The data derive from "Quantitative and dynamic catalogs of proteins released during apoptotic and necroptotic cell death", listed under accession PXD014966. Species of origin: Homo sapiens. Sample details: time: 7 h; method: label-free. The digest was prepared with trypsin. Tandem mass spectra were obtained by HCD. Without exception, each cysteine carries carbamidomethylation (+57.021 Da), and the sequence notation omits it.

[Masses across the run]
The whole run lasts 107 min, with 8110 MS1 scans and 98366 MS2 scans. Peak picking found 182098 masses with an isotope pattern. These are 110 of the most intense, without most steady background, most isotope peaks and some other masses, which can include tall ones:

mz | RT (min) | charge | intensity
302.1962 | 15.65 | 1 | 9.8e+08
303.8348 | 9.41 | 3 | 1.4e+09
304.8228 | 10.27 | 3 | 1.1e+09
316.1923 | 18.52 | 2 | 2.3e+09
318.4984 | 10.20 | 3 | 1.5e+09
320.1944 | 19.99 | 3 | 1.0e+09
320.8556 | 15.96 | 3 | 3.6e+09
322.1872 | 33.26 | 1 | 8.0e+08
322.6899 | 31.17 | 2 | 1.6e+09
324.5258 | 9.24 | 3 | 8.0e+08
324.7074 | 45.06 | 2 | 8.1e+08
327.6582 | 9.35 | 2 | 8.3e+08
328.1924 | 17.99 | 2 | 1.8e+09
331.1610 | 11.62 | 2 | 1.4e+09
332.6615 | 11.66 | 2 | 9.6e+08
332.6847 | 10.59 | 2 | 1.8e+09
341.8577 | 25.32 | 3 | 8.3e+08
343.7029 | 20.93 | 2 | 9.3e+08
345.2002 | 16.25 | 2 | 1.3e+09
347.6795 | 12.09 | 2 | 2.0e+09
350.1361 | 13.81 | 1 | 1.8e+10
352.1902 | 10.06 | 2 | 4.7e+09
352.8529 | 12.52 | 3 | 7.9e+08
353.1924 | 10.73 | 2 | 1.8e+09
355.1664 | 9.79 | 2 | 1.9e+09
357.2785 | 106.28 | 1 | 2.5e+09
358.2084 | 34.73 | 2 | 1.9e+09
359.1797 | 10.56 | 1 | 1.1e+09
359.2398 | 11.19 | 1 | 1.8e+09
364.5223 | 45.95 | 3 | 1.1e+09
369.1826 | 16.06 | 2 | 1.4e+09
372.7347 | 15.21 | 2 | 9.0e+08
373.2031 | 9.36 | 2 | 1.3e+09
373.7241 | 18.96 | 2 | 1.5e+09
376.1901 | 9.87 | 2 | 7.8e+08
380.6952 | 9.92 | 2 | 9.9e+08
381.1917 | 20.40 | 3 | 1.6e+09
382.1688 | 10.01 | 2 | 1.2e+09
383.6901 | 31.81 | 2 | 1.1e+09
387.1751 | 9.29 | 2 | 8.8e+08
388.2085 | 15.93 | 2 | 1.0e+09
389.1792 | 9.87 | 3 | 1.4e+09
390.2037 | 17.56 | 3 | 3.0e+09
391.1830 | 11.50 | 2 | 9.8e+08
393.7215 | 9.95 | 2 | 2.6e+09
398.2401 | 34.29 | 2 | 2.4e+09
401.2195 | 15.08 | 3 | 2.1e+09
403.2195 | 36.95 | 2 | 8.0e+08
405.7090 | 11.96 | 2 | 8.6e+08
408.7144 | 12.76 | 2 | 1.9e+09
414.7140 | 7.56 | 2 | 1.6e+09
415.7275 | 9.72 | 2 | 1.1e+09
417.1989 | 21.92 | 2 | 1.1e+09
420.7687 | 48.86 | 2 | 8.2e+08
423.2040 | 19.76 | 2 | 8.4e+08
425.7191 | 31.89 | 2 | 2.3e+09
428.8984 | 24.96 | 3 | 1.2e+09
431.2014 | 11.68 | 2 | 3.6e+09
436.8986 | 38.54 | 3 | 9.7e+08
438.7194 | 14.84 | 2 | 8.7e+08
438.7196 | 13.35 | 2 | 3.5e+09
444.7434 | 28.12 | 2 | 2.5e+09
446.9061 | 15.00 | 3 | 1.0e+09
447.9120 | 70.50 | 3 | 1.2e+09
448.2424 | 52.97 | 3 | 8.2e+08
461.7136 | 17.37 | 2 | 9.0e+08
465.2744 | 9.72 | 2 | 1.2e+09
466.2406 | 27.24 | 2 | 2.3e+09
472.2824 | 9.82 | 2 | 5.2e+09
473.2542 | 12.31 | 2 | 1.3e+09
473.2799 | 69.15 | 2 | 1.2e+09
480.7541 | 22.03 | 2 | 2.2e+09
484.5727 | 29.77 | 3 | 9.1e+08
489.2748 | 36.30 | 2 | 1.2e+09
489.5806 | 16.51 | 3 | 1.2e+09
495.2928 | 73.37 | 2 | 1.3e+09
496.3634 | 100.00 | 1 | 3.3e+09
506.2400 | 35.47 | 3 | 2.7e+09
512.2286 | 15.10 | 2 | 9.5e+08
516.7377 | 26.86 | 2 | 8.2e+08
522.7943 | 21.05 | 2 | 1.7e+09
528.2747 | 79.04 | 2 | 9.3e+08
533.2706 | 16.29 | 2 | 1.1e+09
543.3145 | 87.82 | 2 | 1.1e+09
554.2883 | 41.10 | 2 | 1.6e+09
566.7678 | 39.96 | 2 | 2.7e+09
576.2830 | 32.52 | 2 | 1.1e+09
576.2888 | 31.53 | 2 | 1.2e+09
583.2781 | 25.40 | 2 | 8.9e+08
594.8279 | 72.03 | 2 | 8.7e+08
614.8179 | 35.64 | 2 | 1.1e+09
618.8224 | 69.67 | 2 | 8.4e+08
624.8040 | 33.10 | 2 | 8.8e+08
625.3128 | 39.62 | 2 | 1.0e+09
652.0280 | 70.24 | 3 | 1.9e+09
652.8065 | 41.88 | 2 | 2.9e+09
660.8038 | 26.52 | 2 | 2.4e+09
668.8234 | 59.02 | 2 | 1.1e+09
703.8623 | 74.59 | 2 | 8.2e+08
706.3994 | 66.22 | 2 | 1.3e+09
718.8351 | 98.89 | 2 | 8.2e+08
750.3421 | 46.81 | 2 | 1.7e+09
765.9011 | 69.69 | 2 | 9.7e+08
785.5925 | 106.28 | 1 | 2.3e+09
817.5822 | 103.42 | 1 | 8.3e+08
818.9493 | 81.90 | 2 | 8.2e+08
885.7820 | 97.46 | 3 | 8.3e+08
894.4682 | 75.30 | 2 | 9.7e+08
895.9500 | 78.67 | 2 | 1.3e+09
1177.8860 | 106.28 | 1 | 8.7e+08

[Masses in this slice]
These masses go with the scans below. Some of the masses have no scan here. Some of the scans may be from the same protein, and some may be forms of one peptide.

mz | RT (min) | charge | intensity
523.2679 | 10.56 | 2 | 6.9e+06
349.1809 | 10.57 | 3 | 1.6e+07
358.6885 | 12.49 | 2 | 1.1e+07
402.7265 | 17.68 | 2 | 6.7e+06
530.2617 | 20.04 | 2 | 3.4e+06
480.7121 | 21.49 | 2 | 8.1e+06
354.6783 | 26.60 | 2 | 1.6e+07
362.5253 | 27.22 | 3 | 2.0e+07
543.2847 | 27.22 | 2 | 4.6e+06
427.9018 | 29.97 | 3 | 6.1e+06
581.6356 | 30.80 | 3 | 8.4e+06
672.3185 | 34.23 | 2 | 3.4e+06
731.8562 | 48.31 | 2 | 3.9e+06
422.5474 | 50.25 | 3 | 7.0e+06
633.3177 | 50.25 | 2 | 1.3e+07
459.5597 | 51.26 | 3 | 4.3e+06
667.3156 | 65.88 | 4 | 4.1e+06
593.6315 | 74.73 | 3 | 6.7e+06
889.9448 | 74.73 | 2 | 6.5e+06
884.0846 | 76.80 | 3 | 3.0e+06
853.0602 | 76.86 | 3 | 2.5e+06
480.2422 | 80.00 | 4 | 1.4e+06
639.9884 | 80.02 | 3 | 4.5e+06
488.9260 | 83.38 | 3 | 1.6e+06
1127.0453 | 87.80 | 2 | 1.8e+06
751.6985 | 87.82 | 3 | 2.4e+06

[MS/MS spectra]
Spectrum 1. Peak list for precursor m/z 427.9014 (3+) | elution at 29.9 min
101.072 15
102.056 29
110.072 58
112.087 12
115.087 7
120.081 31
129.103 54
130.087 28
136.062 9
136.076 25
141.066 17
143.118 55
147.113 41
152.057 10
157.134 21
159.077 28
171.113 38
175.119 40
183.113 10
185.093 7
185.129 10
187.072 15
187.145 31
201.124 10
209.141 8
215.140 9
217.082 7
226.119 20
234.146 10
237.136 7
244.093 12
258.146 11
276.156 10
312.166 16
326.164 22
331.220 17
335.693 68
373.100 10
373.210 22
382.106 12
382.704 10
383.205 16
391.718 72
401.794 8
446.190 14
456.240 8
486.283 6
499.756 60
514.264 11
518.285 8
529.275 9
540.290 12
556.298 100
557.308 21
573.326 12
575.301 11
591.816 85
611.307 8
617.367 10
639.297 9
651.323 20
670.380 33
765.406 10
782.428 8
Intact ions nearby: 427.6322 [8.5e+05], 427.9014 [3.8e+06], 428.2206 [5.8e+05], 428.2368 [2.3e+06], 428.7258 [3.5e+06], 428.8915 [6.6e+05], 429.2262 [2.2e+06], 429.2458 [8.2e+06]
Match: VALSEPQPERR (high, 90%); EREVHILEEK (very low, 5%)
Identified fragments for the leading candidate: 101.072 immonium Q, 102.056 immonium E, 112.087 immonium R-NH3, 143.118 a2, 171.113 b2, 175.119 y1, 331.220 y2, 383.205 y6-NH3²⁺, 391.718 y6²⁺, 456.240 y7²⁺, 499.756 y8²⁺, 540.290 y4-NH3, 556.298 y9²⁺, 591.816 y10²⁺, 765.406 y6-NH3, 782.428 y6

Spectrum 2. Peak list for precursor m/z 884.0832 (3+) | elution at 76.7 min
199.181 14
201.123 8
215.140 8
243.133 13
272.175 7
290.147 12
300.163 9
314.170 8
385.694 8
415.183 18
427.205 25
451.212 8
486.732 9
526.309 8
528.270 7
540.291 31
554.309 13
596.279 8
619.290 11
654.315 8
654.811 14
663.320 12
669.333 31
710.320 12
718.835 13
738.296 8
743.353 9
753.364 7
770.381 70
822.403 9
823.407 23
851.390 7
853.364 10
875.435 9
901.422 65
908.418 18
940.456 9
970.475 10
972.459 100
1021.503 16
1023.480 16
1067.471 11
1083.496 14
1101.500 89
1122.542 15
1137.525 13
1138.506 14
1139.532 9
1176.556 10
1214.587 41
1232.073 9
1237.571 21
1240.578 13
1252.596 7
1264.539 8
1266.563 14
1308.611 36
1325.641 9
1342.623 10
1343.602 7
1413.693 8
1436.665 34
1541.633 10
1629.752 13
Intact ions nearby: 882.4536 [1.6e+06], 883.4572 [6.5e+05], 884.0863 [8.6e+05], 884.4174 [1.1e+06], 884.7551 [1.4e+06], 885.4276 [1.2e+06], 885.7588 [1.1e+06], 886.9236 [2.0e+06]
Match: AVEDINEHITDAQLEAMTELHDR (very high, 99%)
From: STE20-like serine/threonine-protein kinase (SLK, Q9H2G2)
Identified fragments: 215.140 internal IT, 243.133 internal LE, 290.147 y2, 314.170 internal LEA, 385.694 y6²⁺, 415.183 b4, 427.205 y3, 451.212 y7²⁺, 486.732 y8²⁺, 528.270 b5, 540.291 y4, 619.290 b11²⁺, 654.811 b12²⁺, 663.320 y11-NH3²⁺, 669.333 y5, 710.320 b13-NH3²⁺, 718.835 b13²⁺, 753.364 y6-NH3, 770.381 y6, 901.422 y7, 908.418 b8, 940.456 y16²⁺, 972.459 y8, 1021.503 b9, 1083.496 y9-H2O, 1101.500 y9, 1122.542 b10, 1214.587 y10, 1232.073 y21-NH3²⁺, 1237.571 b11, 1240.578 y21²⁺, 1308.611 b12, 1413.693 y12, 1436.665 b13, 1629.752 y14

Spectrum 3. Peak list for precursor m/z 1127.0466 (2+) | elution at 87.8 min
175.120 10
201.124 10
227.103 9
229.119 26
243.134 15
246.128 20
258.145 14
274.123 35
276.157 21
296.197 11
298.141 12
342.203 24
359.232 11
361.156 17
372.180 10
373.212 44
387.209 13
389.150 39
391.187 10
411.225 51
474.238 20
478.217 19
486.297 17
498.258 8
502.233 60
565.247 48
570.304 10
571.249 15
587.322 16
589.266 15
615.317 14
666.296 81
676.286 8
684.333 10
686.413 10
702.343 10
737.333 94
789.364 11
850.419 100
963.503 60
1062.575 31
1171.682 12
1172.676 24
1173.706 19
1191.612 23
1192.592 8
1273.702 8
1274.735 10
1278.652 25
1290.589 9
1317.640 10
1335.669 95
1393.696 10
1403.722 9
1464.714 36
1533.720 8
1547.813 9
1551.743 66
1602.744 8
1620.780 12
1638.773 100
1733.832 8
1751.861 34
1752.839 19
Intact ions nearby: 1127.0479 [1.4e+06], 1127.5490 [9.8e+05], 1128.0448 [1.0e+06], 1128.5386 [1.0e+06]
Match: IDLCLSSEGSEVILATSSDEK (very high, 99%)
From: Intraflagellar transport protein 25 homolog (IFT25, Q9Y547)
Identified fragments: 201.124 a2, 229.119 b2, 246.128 internal LC-CO, 258.145 y2-H2O, 274.123 internal LC, 276.157 y2, 342.203 b3, 361.156 internal CLS, 373.212 internal LATS, 387.209 internal LCL, 389.150 internal DLC, 391.187 y3, 474.238 a4, 478.217 y4, 502.233 b4, 565.247 y5, 587.322 a5, 615.317 b5, 666.296 y6, 684.333 b6-H2O, 702.343 b6, 737.333 y7, 850.419 y8, 963.503 y9, 1062.575 y10, 1191.612 y11, 1278.652 y12, 1290.589 b12, 1335.669 y13, 1464.714 y14, 1533.720 y15-H2O, 1551.743 y15, 1620.780 y16-H2O, 1638.773 y16, 1733.832 y17-H2O, 1751.861 y17

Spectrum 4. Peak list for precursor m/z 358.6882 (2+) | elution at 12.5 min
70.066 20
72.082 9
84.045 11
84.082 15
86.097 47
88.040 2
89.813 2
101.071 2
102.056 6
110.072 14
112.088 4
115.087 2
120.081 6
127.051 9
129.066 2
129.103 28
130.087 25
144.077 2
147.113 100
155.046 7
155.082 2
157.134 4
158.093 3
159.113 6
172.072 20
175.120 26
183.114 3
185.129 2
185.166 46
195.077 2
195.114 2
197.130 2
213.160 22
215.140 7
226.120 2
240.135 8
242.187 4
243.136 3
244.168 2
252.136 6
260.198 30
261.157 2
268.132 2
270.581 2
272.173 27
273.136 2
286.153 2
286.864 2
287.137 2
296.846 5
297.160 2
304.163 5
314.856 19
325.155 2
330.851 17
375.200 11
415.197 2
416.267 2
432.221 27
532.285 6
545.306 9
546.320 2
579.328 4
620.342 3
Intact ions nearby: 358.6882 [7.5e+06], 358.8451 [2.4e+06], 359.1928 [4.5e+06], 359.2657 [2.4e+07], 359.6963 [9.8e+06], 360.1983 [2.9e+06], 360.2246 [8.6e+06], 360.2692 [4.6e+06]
Match: GNLGAER (very high, 98%)
From: Formin-like protein 1 (FMNL1, O95466)
Identified fragments: 84.045 immonium E-H2O, 86.097 immonium L/I, 102.056 immonium E, 112.088 immonium R-NH3, 144.077 a2, 155.046 b2-NH3, 158.093 y1-NH3, 172.072 b2, 175.120 y1, 268.132 b3-NH3, 286.153 y2-H2O, 287.137 y2-NH3, 304.163 y2, 325.155 b4-NH3, 375.200 y3, 415.197 y4-NH3, 432.221 y4, 545.306 y5

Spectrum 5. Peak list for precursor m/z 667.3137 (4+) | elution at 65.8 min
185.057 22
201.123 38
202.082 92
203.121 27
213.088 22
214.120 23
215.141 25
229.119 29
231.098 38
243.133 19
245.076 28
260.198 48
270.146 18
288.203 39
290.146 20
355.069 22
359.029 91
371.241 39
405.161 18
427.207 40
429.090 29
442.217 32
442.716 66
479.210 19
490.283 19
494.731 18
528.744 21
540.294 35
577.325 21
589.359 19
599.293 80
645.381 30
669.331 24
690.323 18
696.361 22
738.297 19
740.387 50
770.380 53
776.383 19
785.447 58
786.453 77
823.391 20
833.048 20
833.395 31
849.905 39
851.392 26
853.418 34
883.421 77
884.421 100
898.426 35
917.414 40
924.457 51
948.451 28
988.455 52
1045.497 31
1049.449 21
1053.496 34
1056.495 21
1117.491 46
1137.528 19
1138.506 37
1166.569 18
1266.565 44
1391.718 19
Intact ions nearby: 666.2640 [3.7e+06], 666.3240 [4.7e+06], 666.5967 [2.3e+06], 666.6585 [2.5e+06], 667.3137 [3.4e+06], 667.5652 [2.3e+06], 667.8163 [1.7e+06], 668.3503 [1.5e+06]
Against scan 2, the neutral mass is about 16.00 Da heavier. Recurring here: scan 2's y2, y3, y4, y5 and y6. Shifted by that mass, divided by the ion's charge: scan 2's y7 to 917.414, y8 to 988.455, y8²⁺ to 494.731, y9 to 1117.491, y16²⁺ to 948.451.
Match: AVEDINEHITDAQLEAM[Oxidation]TELHDR (high, 90%)
From: STE20-like serine/threonine-protein kinase (SLK, Q9H2G2)
Identified fragments: 290.146 y2, 427.207 y3, 494.731 y8²⁺, 540.294 y4, 669.331 y5, 770.380 y6, 853.418 y7-CH4SO, 917.414 y7, 924.457 y8-CH4SO, 948.451 y16²⁺, 988.455 y8, 1053.496 y9-CH4SO, 1117.491 y9

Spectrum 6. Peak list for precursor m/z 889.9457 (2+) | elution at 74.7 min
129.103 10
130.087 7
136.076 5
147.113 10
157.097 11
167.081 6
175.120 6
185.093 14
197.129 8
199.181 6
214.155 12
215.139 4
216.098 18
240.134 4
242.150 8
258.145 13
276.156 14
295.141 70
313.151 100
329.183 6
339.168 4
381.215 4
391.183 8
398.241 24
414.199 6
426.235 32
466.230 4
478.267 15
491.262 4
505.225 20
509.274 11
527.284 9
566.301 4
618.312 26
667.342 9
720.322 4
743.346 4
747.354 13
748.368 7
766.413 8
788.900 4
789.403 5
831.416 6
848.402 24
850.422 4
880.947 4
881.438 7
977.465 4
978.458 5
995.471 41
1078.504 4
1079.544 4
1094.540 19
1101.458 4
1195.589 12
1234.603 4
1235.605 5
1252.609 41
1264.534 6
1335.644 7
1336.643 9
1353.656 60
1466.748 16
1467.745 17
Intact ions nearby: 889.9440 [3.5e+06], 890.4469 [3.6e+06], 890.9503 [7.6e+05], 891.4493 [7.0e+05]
Match: PSQITGTVFTELNDEK (very high, 99%)
From: Formin-like protein 1 (FMNL1, O95466)
Identified fragments: 129.103 y1-H2O, 130.087 y1-NH3, 147.113 y1, 157.097 a2, 167.081 b2-H2O, 185.093 b2, 197.129 internal IT-H2O, 214.155 internal QI-CO, 215.139 internal IT, 216.098 internal SQ, 242.150 internal QI, 258.145 y2-H2O, 276.156 y2, 295.141 b3-H2O, 313.151 b3, 329.183 internal SQI, 391.183 y3, 398.241 a4, 426.235 b4, 505.225 y4, 509.274 b5-H2O, 527.284 b5, 566.301 b6-H2O, 618.312 y5, 667.342 b7-H2O, 747.354 y6, 766.413 b8-H2O, 788.900 y14-H2O²⁺, 789.403 y14-H2O²⁺+i, 848.402 y7, 880.947 precursor-H2O²⁺, 881.438 precursor-NH3²⁺, 977.465 y8-H2O, 995.471 y8, 1094.540 y9, 1195.589 y10, 1234.603 y11-H2O, 1235.605 y11-H2O+i, 1252.609 y11, 1335.644 y12-H2O, 1336.643 y12-H2O+i, 1353.656 y12, 1466.748 y13, 1467.745 y13+i

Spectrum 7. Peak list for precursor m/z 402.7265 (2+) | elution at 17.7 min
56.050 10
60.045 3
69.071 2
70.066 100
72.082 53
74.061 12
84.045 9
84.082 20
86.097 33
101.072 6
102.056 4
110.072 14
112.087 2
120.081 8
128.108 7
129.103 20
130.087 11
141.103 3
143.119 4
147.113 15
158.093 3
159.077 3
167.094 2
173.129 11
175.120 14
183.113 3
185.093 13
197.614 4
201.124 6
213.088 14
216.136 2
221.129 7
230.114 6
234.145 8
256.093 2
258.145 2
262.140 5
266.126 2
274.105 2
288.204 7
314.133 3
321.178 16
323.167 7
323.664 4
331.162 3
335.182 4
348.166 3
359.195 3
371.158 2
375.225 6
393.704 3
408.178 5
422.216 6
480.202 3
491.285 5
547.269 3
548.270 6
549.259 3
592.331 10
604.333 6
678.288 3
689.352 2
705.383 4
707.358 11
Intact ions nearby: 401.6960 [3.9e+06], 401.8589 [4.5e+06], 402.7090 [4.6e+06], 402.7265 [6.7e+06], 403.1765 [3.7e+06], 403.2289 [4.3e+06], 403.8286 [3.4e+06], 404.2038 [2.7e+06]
Match: VTTQIDK (very high, 98%)
From: STE20-like serine/threonine-protein kinase (SLK, Q9H2G2)
Identified fragments: 72.082 immonium V, 74.061 immonium T, 84.045 immonium Q-NH3, 84.082 immonium K-NH3, 86.097 immonium L/I, 101.072 immonium Q, 129.103 y1-H2O, 130.087 y1-NH3, 147.113 y1, 173.129 a2, 183.113 b2-H2O, 201.124 b2, 262.140 y2, 331.162 internal TTQ, 375.225 y3, 604.333 y5, 705.383 y6

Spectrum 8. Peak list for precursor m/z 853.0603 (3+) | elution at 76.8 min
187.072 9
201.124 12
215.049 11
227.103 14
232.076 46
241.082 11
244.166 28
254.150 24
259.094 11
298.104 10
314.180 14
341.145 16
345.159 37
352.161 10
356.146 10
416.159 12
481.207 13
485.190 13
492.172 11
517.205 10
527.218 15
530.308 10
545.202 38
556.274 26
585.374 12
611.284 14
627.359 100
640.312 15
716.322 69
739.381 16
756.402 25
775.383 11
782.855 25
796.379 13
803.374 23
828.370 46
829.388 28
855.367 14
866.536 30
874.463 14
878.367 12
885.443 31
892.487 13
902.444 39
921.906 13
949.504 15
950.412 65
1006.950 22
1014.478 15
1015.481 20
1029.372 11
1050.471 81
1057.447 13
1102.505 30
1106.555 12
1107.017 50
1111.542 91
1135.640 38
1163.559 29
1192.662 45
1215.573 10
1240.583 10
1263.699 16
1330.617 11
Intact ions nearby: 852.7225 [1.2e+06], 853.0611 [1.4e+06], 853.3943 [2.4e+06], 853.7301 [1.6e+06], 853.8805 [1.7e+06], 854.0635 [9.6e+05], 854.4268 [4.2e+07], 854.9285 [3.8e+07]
Match: YPDQWIVPGGGM[Oxidation]EPEEEPGGAAVR (high, 90%)
From: Diphosphoinositol polyphosphate phosphohydrolase 2 (NUDT4, Q9NZJ9) (or a close relative)
Identified fragments: 254.150 internal VPG, 314.180 y7²⁺, 341.145 internal PDQ, 356.146 internal EPE, 416.159 internal PGGGM[Oxidation], 485.190 internal EPEE, 530.308 y6, 545.202 internal PGGGM[Oxidation]E, 556.274 y11²⁺, 627.359 y7, 640.312 internal PDQWI, 739.381 y8-NH3, 756.402 y8, 775.383 a6, 803.374 b6, 828.370 y17²⁺, 885.443 y9, 902.444 b7, 1014.478 y10, 1111.542 y11, 1240.583 y12

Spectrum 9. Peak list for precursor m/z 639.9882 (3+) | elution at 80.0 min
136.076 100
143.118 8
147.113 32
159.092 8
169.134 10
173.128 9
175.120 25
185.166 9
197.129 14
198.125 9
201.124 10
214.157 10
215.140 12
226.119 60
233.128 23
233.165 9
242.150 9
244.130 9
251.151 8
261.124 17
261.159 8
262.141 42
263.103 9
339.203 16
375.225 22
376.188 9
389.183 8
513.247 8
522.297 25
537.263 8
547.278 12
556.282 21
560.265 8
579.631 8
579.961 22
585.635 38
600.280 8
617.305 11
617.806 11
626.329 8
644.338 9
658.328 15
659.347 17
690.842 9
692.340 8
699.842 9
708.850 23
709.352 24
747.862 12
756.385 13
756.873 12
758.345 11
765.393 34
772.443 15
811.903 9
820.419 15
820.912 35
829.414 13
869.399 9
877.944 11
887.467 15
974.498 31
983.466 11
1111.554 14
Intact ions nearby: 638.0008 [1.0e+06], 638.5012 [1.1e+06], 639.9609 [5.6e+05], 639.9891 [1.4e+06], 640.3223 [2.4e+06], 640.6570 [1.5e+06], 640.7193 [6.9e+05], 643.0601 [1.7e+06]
Match: YPQLTGFHSDLHFLDK (very high, 99%)
From: Formin-like protein 1 (FMNL1, O95466)
Identified fragments: 136.076 immonium Y, 147.113 y1, 197.129 internal LT-H2O, 198.125 internal PQ-CO, 214.157 internal QL-CO, 215.140 internal LT, 226.119 internal PQ, 233.128 a2, 233.165 internal FL-CO, 242.150 internal QL, 244.130 y2-H2O, 251.151 internal LH, 261.124 b2, 261.159 internal FL, 262.141 y2, 339.203 internal PQL, 375.225 y3, 376.188 internal FLD, 389.183 b3, 513.247 internal DLHF, 522.297 y4, 547.278 y9-H2O²⁺, 556.282 y9²⁺, 585.635 y15³⁺, 644.338 internal PQLTGF, 658.328 y11²⁺, 659.347 y5, 699.842 y12-H2O²⁺, 708.850 y12²⁺, 709.352 y12²⁺+i, 756.385 y13-H2O²⁺, 756.873 y13-NH3²⁺, 765.393 y13²⁺, 772.443 y6, 820.419 y14-H2O²⁺, 820.912 y14-NH3²⁺, 877.944 y15²⁺, 887.467 y7, 974.498 y8, 1111.554 y9

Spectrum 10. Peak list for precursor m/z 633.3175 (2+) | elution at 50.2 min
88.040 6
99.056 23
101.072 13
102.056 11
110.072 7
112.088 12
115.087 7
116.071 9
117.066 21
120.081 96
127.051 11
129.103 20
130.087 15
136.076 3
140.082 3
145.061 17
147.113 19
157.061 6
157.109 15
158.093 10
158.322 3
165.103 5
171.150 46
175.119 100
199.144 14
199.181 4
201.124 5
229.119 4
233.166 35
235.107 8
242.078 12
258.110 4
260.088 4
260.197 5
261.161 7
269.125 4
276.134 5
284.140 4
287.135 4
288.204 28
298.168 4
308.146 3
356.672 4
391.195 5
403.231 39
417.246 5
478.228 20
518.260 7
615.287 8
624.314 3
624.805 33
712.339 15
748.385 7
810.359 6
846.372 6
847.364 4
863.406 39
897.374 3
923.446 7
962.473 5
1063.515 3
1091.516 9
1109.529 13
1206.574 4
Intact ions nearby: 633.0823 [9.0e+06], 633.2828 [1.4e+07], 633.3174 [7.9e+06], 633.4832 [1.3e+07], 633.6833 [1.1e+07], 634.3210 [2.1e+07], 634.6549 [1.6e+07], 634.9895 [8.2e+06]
Match: RWIYEDVER (very high, 99%)
From: Calumenin (CALU, O43852)
Identified fragments: 88.040 immonium D, 102.056 immonium E, 112.088 immonium R-NH3, 136.076 immonium Y, 157.109 y1-H2O, 158.093 y1-NH3, 175.119 y1, 287.135 y2-NH3, 403.231 y3, 518.260 y4, 624.314 precursor-H2O²⁺, 624.805 precursor-NH3²⁺, 748.385 b5, 810.359 y6, 846.372 b6-NH3, 863.406 b6, 923.446 y7, 962.473 b7, 1091.516 b8, 1109.529 y8

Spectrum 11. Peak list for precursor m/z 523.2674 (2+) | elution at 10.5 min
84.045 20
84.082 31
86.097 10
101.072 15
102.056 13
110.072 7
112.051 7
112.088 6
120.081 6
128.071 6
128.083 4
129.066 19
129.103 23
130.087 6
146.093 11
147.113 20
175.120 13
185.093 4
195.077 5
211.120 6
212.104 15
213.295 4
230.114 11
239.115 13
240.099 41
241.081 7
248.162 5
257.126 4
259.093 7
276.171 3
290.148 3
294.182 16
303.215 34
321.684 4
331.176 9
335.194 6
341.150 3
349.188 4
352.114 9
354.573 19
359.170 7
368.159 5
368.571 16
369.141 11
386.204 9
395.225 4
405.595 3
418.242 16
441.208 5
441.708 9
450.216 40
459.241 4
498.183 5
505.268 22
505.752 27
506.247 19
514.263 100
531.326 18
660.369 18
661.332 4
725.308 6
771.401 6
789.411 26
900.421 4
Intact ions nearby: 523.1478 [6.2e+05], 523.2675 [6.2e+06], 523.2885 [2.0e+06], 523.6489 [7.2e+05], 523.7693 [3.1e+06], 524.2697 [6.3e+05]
Match: QQEELDRK (very high, 99%)
From: Secretory carrier-associated membrane protein 2 (SCAMP2, O15127)
Identified fragments: 84.045 immonium E-H2O, 84.082 immonium K-NH3, 86.097 immonium L/I, 101.072 a1, 102.056 immonium E, 112.088 immonium R-NH3, 129.103 y1-H2O, 130.087 y1-NH3, 147.113 y1, 239.115 b2-H2O, 240.099 b2-NH3, 241.081 internal EE-H2O, 257.126 b2, 259.093 internal EE, 303.215 y2, 321.684 y5-H2O²⁺, 368.159 b3-H2O, 369.141 b3-NH3, 386.204 y6-H2O²⁺, 418.242 y3, 441.208 b7-H2O²⁺, 450.216 b7²⁺, 459.241 y7²⁺, 498.183 b4-NH3, 514.263 precursor-H2O²⁺, 531.326 y4, 660.369 y5, 725.308 b6-H2O, 771.401 y6-H2O, 789.411 y6

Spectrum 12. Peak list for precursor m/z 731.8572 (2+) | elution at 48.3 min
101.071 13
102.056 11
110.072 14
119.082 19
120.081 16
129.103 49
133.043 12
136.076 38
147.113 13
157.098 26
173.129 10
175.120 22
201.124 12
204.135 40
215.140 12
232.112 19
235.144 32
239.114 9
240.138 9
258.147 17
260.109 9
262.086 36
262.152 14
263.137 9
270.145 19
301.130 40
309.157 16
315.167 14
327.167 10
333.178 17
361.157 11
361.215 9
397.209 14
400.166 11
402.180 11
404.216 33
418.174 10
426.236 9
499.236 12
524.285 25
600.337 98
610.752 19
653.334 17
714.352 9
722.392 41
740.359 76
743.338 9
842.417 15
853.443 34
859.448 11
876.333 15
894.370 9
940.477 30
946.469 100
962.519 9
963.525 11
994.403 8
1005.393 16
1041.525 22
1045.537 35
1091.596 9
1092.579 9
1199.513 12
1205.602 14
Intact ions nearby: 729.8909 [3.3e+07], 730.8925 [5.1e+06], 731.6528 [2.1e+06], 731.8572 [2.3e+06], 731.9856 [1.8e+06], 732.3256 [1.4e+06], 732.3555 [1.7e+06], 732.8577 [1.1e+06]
Match: GVTCVSQMPVAEGK (very high, 99%)
From: Mediator of RNA polymerase II transcription subunit 20 (MED20, Q9H944)
Identified fragments: 101.071 immonium Q, 102.056 immonium E, 129.103 a2, 133.043 immonium C(cam), 147.113 y1, 157.098 b2, 204.135 y2, 240.138 b3-H2O, 258.147 b3, 315.167 y3-H2O, 333.178 y3, 361.157 internal VTC, 397.209 internal PVAE, 400.166 b4-H2O, 404.216 y4, 418.174 b4, 499.236 b5-H2O, 600.337 y6, 714.352 y7-NH3, 842.417 y8-NH3, 946.469 y9, 1045.537 y10

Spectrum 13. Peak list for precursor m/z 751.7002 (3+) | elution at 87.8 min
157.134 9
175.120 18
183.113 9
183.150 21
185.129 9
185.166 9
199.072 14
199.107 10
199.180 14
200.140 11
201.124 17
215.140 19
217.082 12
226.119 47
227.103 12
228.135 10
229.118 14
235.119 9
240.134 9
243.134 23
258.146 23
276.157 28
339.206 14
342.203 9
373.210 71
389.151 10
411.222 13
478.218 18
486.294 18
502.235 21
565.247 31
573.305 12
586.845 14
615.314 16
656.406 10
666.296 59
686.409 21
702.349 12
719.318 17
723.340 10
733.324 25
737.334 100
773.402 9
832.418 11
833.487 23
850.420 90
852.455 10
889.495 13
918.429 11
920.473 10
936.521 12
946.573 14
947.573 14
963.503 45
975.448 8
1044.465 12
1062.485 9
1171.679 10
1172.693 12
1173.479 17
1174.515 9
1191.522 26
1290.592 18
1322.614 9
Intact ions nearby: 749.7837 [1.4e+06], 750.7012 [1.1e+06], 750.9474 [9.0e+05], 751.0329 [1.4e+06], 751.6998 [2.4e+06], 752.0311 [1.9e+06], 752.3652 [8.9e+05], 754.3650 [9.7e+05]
Same neutral mass as scan 3, at another charge and at about the same time. Shared peaks include scan 3's b12, y2, y4, y5, y6, y7, y8 and y9.
Match: IDLCLSSEGSEVILATSSDEK (very high, 99%)
From: Intraflagellar transport protein 25 homolog (IFT25, Q9Y547)
Identified fragments: 157.134 internal LA-CO, 185.129 internal LA, 199.072 internal SE-H2O, 201.124 a2, 217.082 internal SE, 229.118 b2, 258.146 y2-H2O, 276.157 y2, 342.203 b3, 373.210 internal LATS, 389.151 internal DLC, 478.218 y4, 502.235 b4, 565.247 y5, 615.314 b5, 666.296 y6, 702.349 b6, 719.318 y7-H2O, 737.334 y7, 832.418 y8-H2O, 850.420 y8, 918.429 b8, 963.503 y9, 975.448 b9, 1044.465 b10-H2O, 1062.485 b10, 1191.522 b11, 1290.592 b12

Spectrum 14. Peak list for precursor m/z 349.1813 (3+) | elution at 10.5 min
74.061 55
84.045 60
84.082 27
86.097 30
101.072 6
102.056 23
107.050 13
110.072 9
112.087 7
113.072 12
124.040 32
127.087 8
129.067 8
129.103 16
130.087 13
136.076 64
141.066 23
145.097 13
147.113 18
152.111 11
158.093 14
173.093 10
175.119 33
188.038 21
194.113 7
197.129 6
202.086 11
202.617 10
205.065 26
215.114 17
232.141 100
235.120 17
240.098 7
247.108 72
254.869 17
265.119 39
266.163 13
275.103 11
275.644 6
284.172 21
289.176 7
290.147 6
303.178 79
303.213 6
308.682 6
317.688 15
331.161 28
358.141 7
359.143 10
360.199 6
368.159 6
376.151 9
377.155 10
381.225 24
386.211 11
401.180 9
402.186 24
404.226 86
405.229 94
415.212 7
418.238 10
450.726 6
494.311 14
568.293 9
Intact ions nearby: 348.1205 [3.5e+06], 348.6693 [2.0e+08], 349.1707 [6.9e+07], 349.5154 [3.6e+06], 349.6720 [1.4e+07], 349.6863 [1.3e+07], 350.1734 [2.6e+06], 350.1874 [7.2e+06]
Same neutral mass as scan 11, at another charge and at about the same time. Recurring here: scan 11's y1, y2 and y3.
Match: QQEELDRK (high, 90%)
From: Secretory carrier-associated membrane protein 2 (SCAMP2, O15127)
Identified fragments: 74.061 y1²⁺, 84.045 immonium E-H2O, 84.082 immonium K-NH3, 86.097 immonium L/I, 101.072 a1, 102.056 immonium E, 112.087 immonium R-NH3, 129.103 y1-H2O, 130.087 y1-NH3, 147.113 y1, 152.111 y2²⁺, 240.098 b2-NH3, 266.163 y4²⁺, 303.213 y2, 368.159 b3-H2O, 386.211 y6-H2O²⁺, 418.238 y3, 450.726 y7-NH3²⁺

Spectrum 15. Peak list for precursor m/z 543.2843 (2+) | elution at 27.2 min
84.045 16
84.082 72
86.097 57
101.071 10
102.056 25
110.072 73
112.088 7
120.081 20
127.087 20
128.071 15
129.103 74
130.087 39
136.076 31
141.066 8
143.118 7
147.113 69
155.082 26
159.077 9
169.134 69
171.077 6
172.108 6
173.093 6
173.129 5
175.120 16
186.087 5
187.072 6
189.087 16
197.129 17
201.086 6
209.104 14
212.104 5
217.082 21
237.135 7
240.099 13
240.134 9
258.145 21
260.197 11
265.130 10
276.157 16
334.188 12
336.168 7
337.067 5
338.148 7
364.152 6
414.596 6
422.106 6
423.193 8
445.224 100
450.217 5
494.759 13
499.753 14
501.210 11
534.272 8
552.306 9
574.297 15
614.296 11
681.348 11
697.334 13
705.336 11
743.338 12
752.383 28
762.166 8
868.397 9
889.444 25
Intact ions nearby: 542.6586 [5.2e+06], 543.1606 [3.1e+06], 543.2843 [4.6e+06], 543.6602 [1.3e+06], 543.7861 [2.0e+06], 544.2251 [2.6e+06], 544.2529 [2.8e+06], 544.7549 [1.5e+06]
Match: PVHAEYLEK (very high, 99%)
From: Diphosphoinositol polyphosphate phosphohydrolase 2 (NUDT4, Q9NZJ9) (or a close relative)
Identified fragments: 84.045 immonium E-H2O, 84.082 immonium K-NH3, 86.097 immonium L/I, 102.056 immonium E, 110.072 immonium H, 129.103 y1-H2O, 130.087 y1-NH3, 136.076 immonium Y, 147.113 y1, 169.134 a2, 173.093 internal AE-CO, 197.129 b2, 201.086 internal AE, 209.104 internal HA, 237.135 internal VH, 258.145 y2-H2O, 276.157 y2, 334.188 b3, 338.148 internal HAE, 364.152 internal AEY, 445.224 y7²⁺, 494.759 y8²⁺, 501.210 internal HAEY, 534.272 b5, 552.306 y4, 681.348 y5, 697.334 b6, 752.383 y6, 889.444 y7

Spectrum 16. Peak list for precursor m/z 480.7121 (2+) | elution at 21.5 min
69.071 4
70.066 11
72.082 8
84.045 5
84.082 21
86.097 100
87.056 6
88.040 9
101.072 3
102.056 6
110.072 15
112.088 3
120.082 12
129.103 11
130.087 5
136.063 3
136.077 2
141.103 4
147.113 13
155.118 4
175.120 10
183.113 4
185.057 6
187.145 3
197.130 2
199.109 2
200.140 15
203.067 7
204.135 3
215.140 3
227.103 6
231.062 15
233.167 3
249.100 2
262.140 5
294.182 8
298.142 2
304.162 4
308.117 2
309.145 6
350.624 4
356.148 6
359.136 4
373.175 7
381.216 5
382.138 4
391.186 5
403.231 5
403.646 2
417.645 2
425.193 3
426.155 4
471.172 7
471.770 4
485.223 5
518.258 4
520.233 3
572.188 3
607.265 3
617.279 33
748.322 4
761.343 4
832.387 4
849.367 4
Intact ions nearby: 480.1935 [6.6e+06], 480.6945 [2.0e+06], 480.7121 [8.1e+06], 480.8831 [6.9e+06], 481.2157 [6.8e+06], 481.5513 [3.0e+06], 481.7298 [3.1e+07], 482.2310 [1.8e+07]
Match: DDIPEEDK (very high, 99%)
From: Protein FRG1 (FRG1, Q14331)
Identified fragments: 70.066 immonium P, 84.045 immonium E-H2O, 84.082 immonium K-NH3, 86.097 immonium L/I, 88.040 a1, 102.056 immonium E, 129.103 y1-H2O, 130.087 y1-NH3, 147.113 y1, 199.109 internal PE-CO, 203.067 a2, 227.103 internal PE, 231.062 b2, 262.140 y2, 309.145 y5²⁺, 356.148 internal PEE, 373.175 y3-H2O, 391.186 y3, 471.172 internal PEED, 520.233 y4, 617.279 y5
Probably mixed in: NIDEHANEDVER/3 at m/z 480.88, with 175.120 y1, 304.162 y2, 403.231 y3, 518.258 y4, 761.343 y6, 832.387 y7

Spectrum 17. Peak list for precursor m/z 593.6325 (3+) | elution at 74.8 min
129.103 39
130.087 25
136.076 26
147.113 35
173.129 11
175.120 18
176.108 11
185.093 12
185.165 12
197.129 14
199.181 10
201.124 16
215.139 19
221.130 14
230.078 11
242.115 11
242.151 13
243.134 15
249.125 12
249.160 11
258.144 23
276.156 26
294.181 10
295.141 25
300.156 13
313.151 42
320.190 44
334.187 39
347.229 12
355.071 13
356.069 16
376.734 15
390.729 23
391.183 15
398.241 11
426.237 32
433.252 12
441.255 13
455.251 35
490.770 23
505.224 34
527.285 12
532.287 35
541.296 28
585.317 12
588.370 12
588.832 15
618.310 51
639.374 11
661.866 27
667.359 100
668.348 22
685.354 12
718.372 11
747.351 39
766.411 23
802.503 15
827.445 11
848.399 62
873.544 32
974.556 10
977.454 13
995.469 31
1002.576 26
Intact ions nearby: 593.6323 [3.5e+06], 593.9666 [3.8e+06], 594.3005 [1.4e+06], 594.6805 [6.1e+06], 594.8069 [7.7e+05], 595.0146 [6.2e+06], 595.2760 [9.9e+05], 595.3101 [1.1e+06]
The same neutral mass as scan 6, in a different charge state and at about the same time. Recurring here: that scan's y1, y2, y3, y4, y5, y6, y7 and y8.
Match: PSQITGTVFTELNDEK (very high, 99%)
From: Formin-like protein 1 (FMNL1, O95466)
Identified fragments: 129.103 y1-H2O, 130.087 y1-NH3, 147.113 y1, 185.093 b2, 258.144 y2-H2O, 276.156 y2, 295.141 b3-H2O, 313.151 b3, 391.183 y3, 398.241 a4, 426.237 b4, 505.224 y4, 527.285 b5, 618.310 y5, 685.354 b7, 747.351 y6, 766.411 b8-H2O, 848.399 y7, 977.454 y8-H2O, 995.469 y8

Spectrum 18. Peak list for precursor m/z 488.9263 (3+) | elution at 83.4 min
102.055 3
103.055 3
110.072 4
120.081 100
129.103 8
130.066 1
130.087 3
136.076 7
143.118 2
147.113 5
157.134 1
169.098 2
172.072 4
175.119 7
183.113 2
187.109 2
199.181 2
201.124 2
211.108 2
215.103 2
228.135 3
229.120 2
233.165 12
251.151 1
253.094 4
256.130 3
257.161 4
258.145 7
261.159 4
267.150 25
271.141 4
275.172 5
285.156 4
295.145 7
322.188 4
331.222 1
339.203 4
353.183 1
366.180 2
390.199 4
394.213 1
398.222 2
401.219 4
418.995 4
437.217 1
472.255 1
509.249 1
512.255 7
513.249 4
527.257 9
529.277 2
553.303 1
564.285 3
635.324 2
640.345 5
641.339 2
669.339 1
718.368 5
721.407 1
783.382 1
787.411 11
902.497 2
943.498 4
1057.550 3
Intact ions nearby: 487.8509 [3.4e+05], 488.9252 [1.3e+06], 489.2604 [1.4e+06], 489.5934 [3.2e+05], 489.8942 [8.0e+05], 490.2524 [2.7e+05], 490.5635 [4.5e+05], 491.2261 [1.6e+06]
Match: FFLNGVFIHDQK (very high, 99%)
From: Cell cycle progression protein 1 (CCPG1, Q9ULG6)
Identified fragments: 110.072 immonium H, 120.081 immonium F, 129.103 y1-H2O, 130.087 y1-NH3, 147.113 y1, 172.072 internal NG, 228.135 internal LN, 233.165 internal FL-CO, 251.151 internal IH, 253.094 internal HD, 257.161 y2-H2O, 258.145 y2-NH3, 261.159 internal FL, 267.150 a2, 271.141 internal NGV, 275.172 y2, 285.156 internal LNG, 295.145 b2, 366.180 internal IHD, 390.199 y3, 394.213 y6²⁺, 398.222 internal FIH, 472.255 y8²⁺, 509.249 y4-H2O, 513.249 internal FIHD, 527.257 y4, 529.277 y9²⁺, 640.345 y5, 787.411 y6, 943.498 y8, 1057.550 y9

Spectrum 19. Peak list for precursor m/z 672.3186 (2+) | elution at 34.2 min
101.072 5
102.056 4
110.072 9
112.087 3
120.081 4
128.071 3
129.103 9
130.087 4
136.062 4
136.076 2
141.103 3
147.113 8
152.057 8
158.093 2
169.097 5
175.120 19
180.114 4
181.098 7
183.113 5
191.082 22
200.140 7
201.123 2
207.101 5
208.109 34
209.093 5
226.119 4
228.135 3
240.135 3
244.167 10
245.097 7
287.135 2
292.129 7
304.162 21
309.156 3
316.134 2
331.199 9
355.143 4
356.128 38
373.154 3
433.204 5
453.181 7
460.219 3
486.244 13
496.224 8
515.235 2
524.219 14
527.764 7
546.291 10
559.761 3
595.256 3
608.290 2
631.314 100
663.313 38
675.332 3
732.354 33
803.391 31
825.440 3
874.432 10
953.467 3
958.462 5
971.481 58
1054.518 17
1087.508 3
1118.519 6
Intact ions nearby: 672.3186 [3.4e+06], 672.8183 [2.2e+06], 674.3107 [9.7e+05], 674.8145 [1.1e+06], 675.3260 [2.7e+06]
Match: QPM[Oxidation]PAAGELEER (very high, 99%)
From: Formin-like protein 1 (FMNL1, O95466)
Identified fragments: 101.072 a1, 102.056 immonium E, 112.087 immonium R-NH3, 141.103 internal PA-CO, 158.093 y1-NH3, 169.097 internal PA, 175.120 y1, 208.109 b2-H2O, 209.093 b2-NH3, 226.119 b2, 240.135 internal PAA, 245.097 internal PM[Oxidation], 287.135 y2-NH3, 304.162 y2, 309.156 b3-CH4SO, 316.134 internal M[Oxidation]PA, 355.143 b3-H2O, 356.128 b3-NH3, 373.154 b3, 433.204 y3, 453.181 b4-NH3, 486.244 y9²⁺, 524.219 b5-NH3, 527.764 y10-CH4SO²⁺, 546.291 y4, 559.761 y10²⁺, 595.256 b6-NH3, 608.290 y11²⁺, 663.313 precursor-H2O²⁺, 675.332 y5, 732.354 y6, 803.391 y7, 874.432 y8, 953.467 y9-H2O, 971.481 y9, 1054.518 y10-CH4SO, 1118.519 y10

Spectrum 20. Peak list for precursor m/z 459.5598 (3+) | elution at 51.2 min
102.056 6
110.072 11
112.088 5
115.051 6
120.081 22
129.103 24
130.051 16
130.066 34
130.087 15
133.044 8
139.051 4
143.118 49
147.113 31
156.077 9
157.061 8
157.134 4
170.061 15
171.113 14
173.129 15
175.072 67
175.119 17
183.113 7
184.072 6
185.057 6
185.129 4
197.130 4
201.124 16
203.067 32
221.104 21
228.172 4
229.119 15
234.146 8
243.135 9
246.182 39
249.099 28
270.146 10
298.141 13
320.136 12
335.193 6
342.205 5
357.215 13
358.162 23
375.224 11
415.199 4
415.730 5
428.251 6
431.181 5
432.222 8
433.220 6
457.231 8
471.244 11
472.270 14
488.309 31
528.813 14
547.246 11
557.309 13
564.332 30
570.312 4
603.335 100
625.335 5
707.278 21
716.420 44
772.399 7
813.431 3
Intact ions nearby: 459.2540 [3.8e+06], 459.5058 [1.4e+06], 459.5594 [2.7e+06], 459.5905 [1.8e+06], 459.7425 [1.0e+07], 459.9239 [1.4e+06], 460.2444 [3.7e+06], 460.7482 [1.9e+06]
Match: KWELICDQER (high, 90%)
From: Formin-like protein 1 (FMNL1, O95466) (or a close relative)
Identified fragments: 102.056 immonium E, 112.088 immonium R-NH3, 133.044 immonium C(cam), 175.119 y1, 415.199 y3-NH3, 432.222 y3, 547.246 y4, 557.309 b4, 707.278 y5

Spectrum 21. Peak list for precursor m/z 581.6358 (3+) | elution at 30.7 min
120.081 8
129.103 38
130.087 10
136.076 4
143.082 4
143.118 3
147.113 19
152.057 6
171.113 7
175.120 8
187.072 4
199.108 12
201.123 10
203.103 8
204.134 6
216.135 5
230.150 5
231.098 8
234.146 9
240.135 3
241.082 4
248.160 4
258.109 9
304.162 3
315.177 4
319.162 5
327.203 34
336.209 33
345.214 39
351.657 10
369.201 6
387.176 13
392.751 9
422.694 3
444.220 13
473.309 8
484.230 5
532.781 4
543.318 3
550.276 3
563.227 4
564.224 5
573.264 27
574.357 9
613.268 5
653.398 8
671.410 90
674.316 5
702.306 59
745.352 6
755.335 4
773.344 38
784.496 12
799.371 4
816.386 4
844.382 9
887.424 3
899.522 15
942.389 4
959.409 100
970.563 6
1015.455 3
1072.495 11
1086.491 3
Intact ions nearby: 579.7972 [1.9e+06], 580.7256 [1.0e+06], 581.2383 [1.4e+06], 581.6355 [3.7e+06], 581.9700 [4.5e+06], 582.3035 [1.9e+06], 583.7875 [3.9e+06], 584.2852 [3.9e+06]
Match: RSAEEEAADLPTKPTK (very high, 99%)
From: PEST proteolytic signal-containing nuclear protein (PCNP, Q8WW12)
Identified fragments: 129.103 y1-H2O, 130.087 y1-NH3, 143.082 internal AA, 147.113 y1, 171.113 internal PT-CO, 187.072 internal AD, 199.108 internal PT, 230.150 y2-H2O, 248.160 y2, 258.109 internal AAD, 315.177 b3, 327.203 y3-H2O, 336.209 y6²⁺, 345.214 y3, 351.657 b6²⁺, 387.176 b7²⁺, 392.751 y7²⁺, 422.694 b8²⁺, 444.220 b4, 473.309 y4, 573.264 b5, 574.357 y5, 653.398 y6-H2O, 671.410 y6, 674.316 a6, 702.306 b6, 745.352 a7, 755.335 b7-H2O, 773.344 b7, 784.496 y7, 816.386 a8, 844.382 b8, 899.522 y8, 942.389 b9-NH3, 959.409 b9, 970.563 y9, 1072.495 b10

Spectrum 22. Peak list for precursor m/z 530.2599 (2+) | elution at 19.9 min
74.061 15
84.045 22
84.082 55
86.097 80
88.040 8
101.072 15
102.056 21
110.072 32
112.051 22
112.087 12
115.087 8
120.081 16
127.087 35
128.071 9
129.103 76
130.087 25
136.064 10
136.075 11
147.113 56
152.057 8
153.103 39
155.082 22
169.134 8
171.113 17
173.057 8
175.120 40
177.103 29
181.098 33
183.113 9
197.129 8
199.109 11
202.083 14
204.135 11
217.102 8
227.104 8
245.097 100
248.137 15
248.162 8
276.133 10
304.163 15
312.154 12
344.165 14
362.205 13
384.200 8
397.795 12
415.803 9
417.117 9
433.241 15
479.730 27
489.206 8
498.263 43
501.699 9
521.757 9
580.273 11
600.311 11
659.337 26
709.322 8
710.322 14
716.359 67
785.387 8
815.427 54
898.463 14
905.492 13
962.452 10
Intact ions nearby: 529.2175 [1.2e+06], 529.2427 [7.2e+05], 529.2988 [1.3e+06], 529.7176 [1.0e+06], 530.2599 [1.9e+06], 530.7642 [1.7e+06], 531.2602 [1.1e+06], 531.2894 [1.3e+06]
Match: PM[Oxidation]VGPEAGGTK (very high, 99%)
From: STE20-like serine/threonine-protein kinase (SLK, Q9H2G2)
Identified fragments: 74.061 immonium T, 84.045 immonium E-H2O, 84.082 immonium K-NH3, 102.056 immonium E, 129.103 y1-H2O, 130.087 y1-NH3, 147.113 y1, 181.098 b2-CH4SO, 217.102 a2, 245.097 b2, 248.162 y2, 344.165 b3, 362.205 y4, 433.241 y5, 498.263 precursor-CH4SO²⁺, 659.337 y7, 716.359 y8, 815.427 y9, 898.463 y10-CH4SO

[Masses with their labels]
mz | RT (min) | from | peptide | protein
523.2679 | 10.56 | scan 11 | QQEELDRK | SCAMP2
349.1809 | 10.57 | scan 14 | QQEELDRK | SCAMP2
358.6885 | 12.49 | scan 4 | GNLGAER | FMNL1
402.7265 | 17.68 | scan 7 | VTTQIDK | SLK
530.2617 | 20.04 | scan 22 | PM[Oxidation]VGPEAGGTK | SLK
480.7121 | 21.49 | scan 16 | DDIPEEDK | FRG1
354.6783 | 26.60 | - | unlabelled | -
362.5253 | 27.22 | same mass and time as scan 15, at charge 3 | PVHAEYLEK | NUDT4 (or a close relative)
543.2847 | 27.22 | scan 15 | PVHAEYLEK | NUDT4 (or a close relative)
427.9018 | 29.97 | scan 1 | VALSEPQPERR | -
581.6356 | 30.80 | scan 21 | RSAEEEAADLPTKPTK | PCNP
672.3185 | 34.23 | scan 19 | QPM[Oxidation]PAAGELEER | FMNL1
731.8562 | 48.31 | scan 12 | GVTCVSQMPVAEGK | MED20
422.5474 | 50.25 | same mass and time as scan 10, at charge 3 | RWIYEDVER | CALU
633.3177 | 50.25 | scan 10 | RWIYEDVER | CALU
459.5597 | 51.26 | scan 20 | KWELICDQER | FMNL1 (or a close relative)
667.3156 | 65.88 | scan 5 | AVEDINEHITDAQLEAM[Oxidation]TELHDR | SLK
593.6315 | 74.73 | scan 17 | PSQITGTVFTELNDEK | FMNL1
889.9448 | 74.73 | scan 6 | PSQITGTVFTELNDEK | FMNL1
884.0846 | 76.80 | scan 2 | AVEDINEHITDAQLEAMTELHDR | SLK
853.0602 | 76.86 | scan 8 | YPDQWIVPGGGM[Oxidation]EPEEEPGGAAVR | NUDT4 (or a close relative)
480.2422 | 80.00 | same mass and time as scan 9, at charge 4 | YPQLTGFHSDLHFLDK | FMNL1
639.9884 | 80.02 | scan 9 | YPQLTGFHSDLHFLDK | FMNL1
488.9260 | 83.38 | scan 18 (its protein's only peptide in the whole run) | FFLNGVFIHDQK | CCPG1 (rests on one peptide)
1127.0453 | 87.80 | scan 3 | IDLCLSSEGSEVILATSSDEK | IFT25
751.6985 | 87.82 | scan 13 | IDLCLSSEGSEVILATSSDEK | IFT25

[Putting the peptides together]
- Scans 2, 5, 7 and 22: 3 peptides of STE20-like serine/threonine-protein kinase (SLK, Q9H2G2). These scans cover residues 393-415, 588-598 and 675-681 of its 1235 residues.
- Scans 4, 6, 9, 17, 19 and 20: 5 peptides of Formin-like protein 1 (FMNL1, O95466). These scans cover residues 27-38, 64-73, 652-667, 725-731 and 891-906 of its 1100 residues. 1 of the peptides could also come from a close relative.
- Scans 8 and 15: 2 peptides of Diphosphoinositol polyphosphate phosphohydrolase 2 (NUDT4, Q9NZJ9). These scans cover residues 42-65 and 134-142 of its 180 residues. Each could also come from a close relative.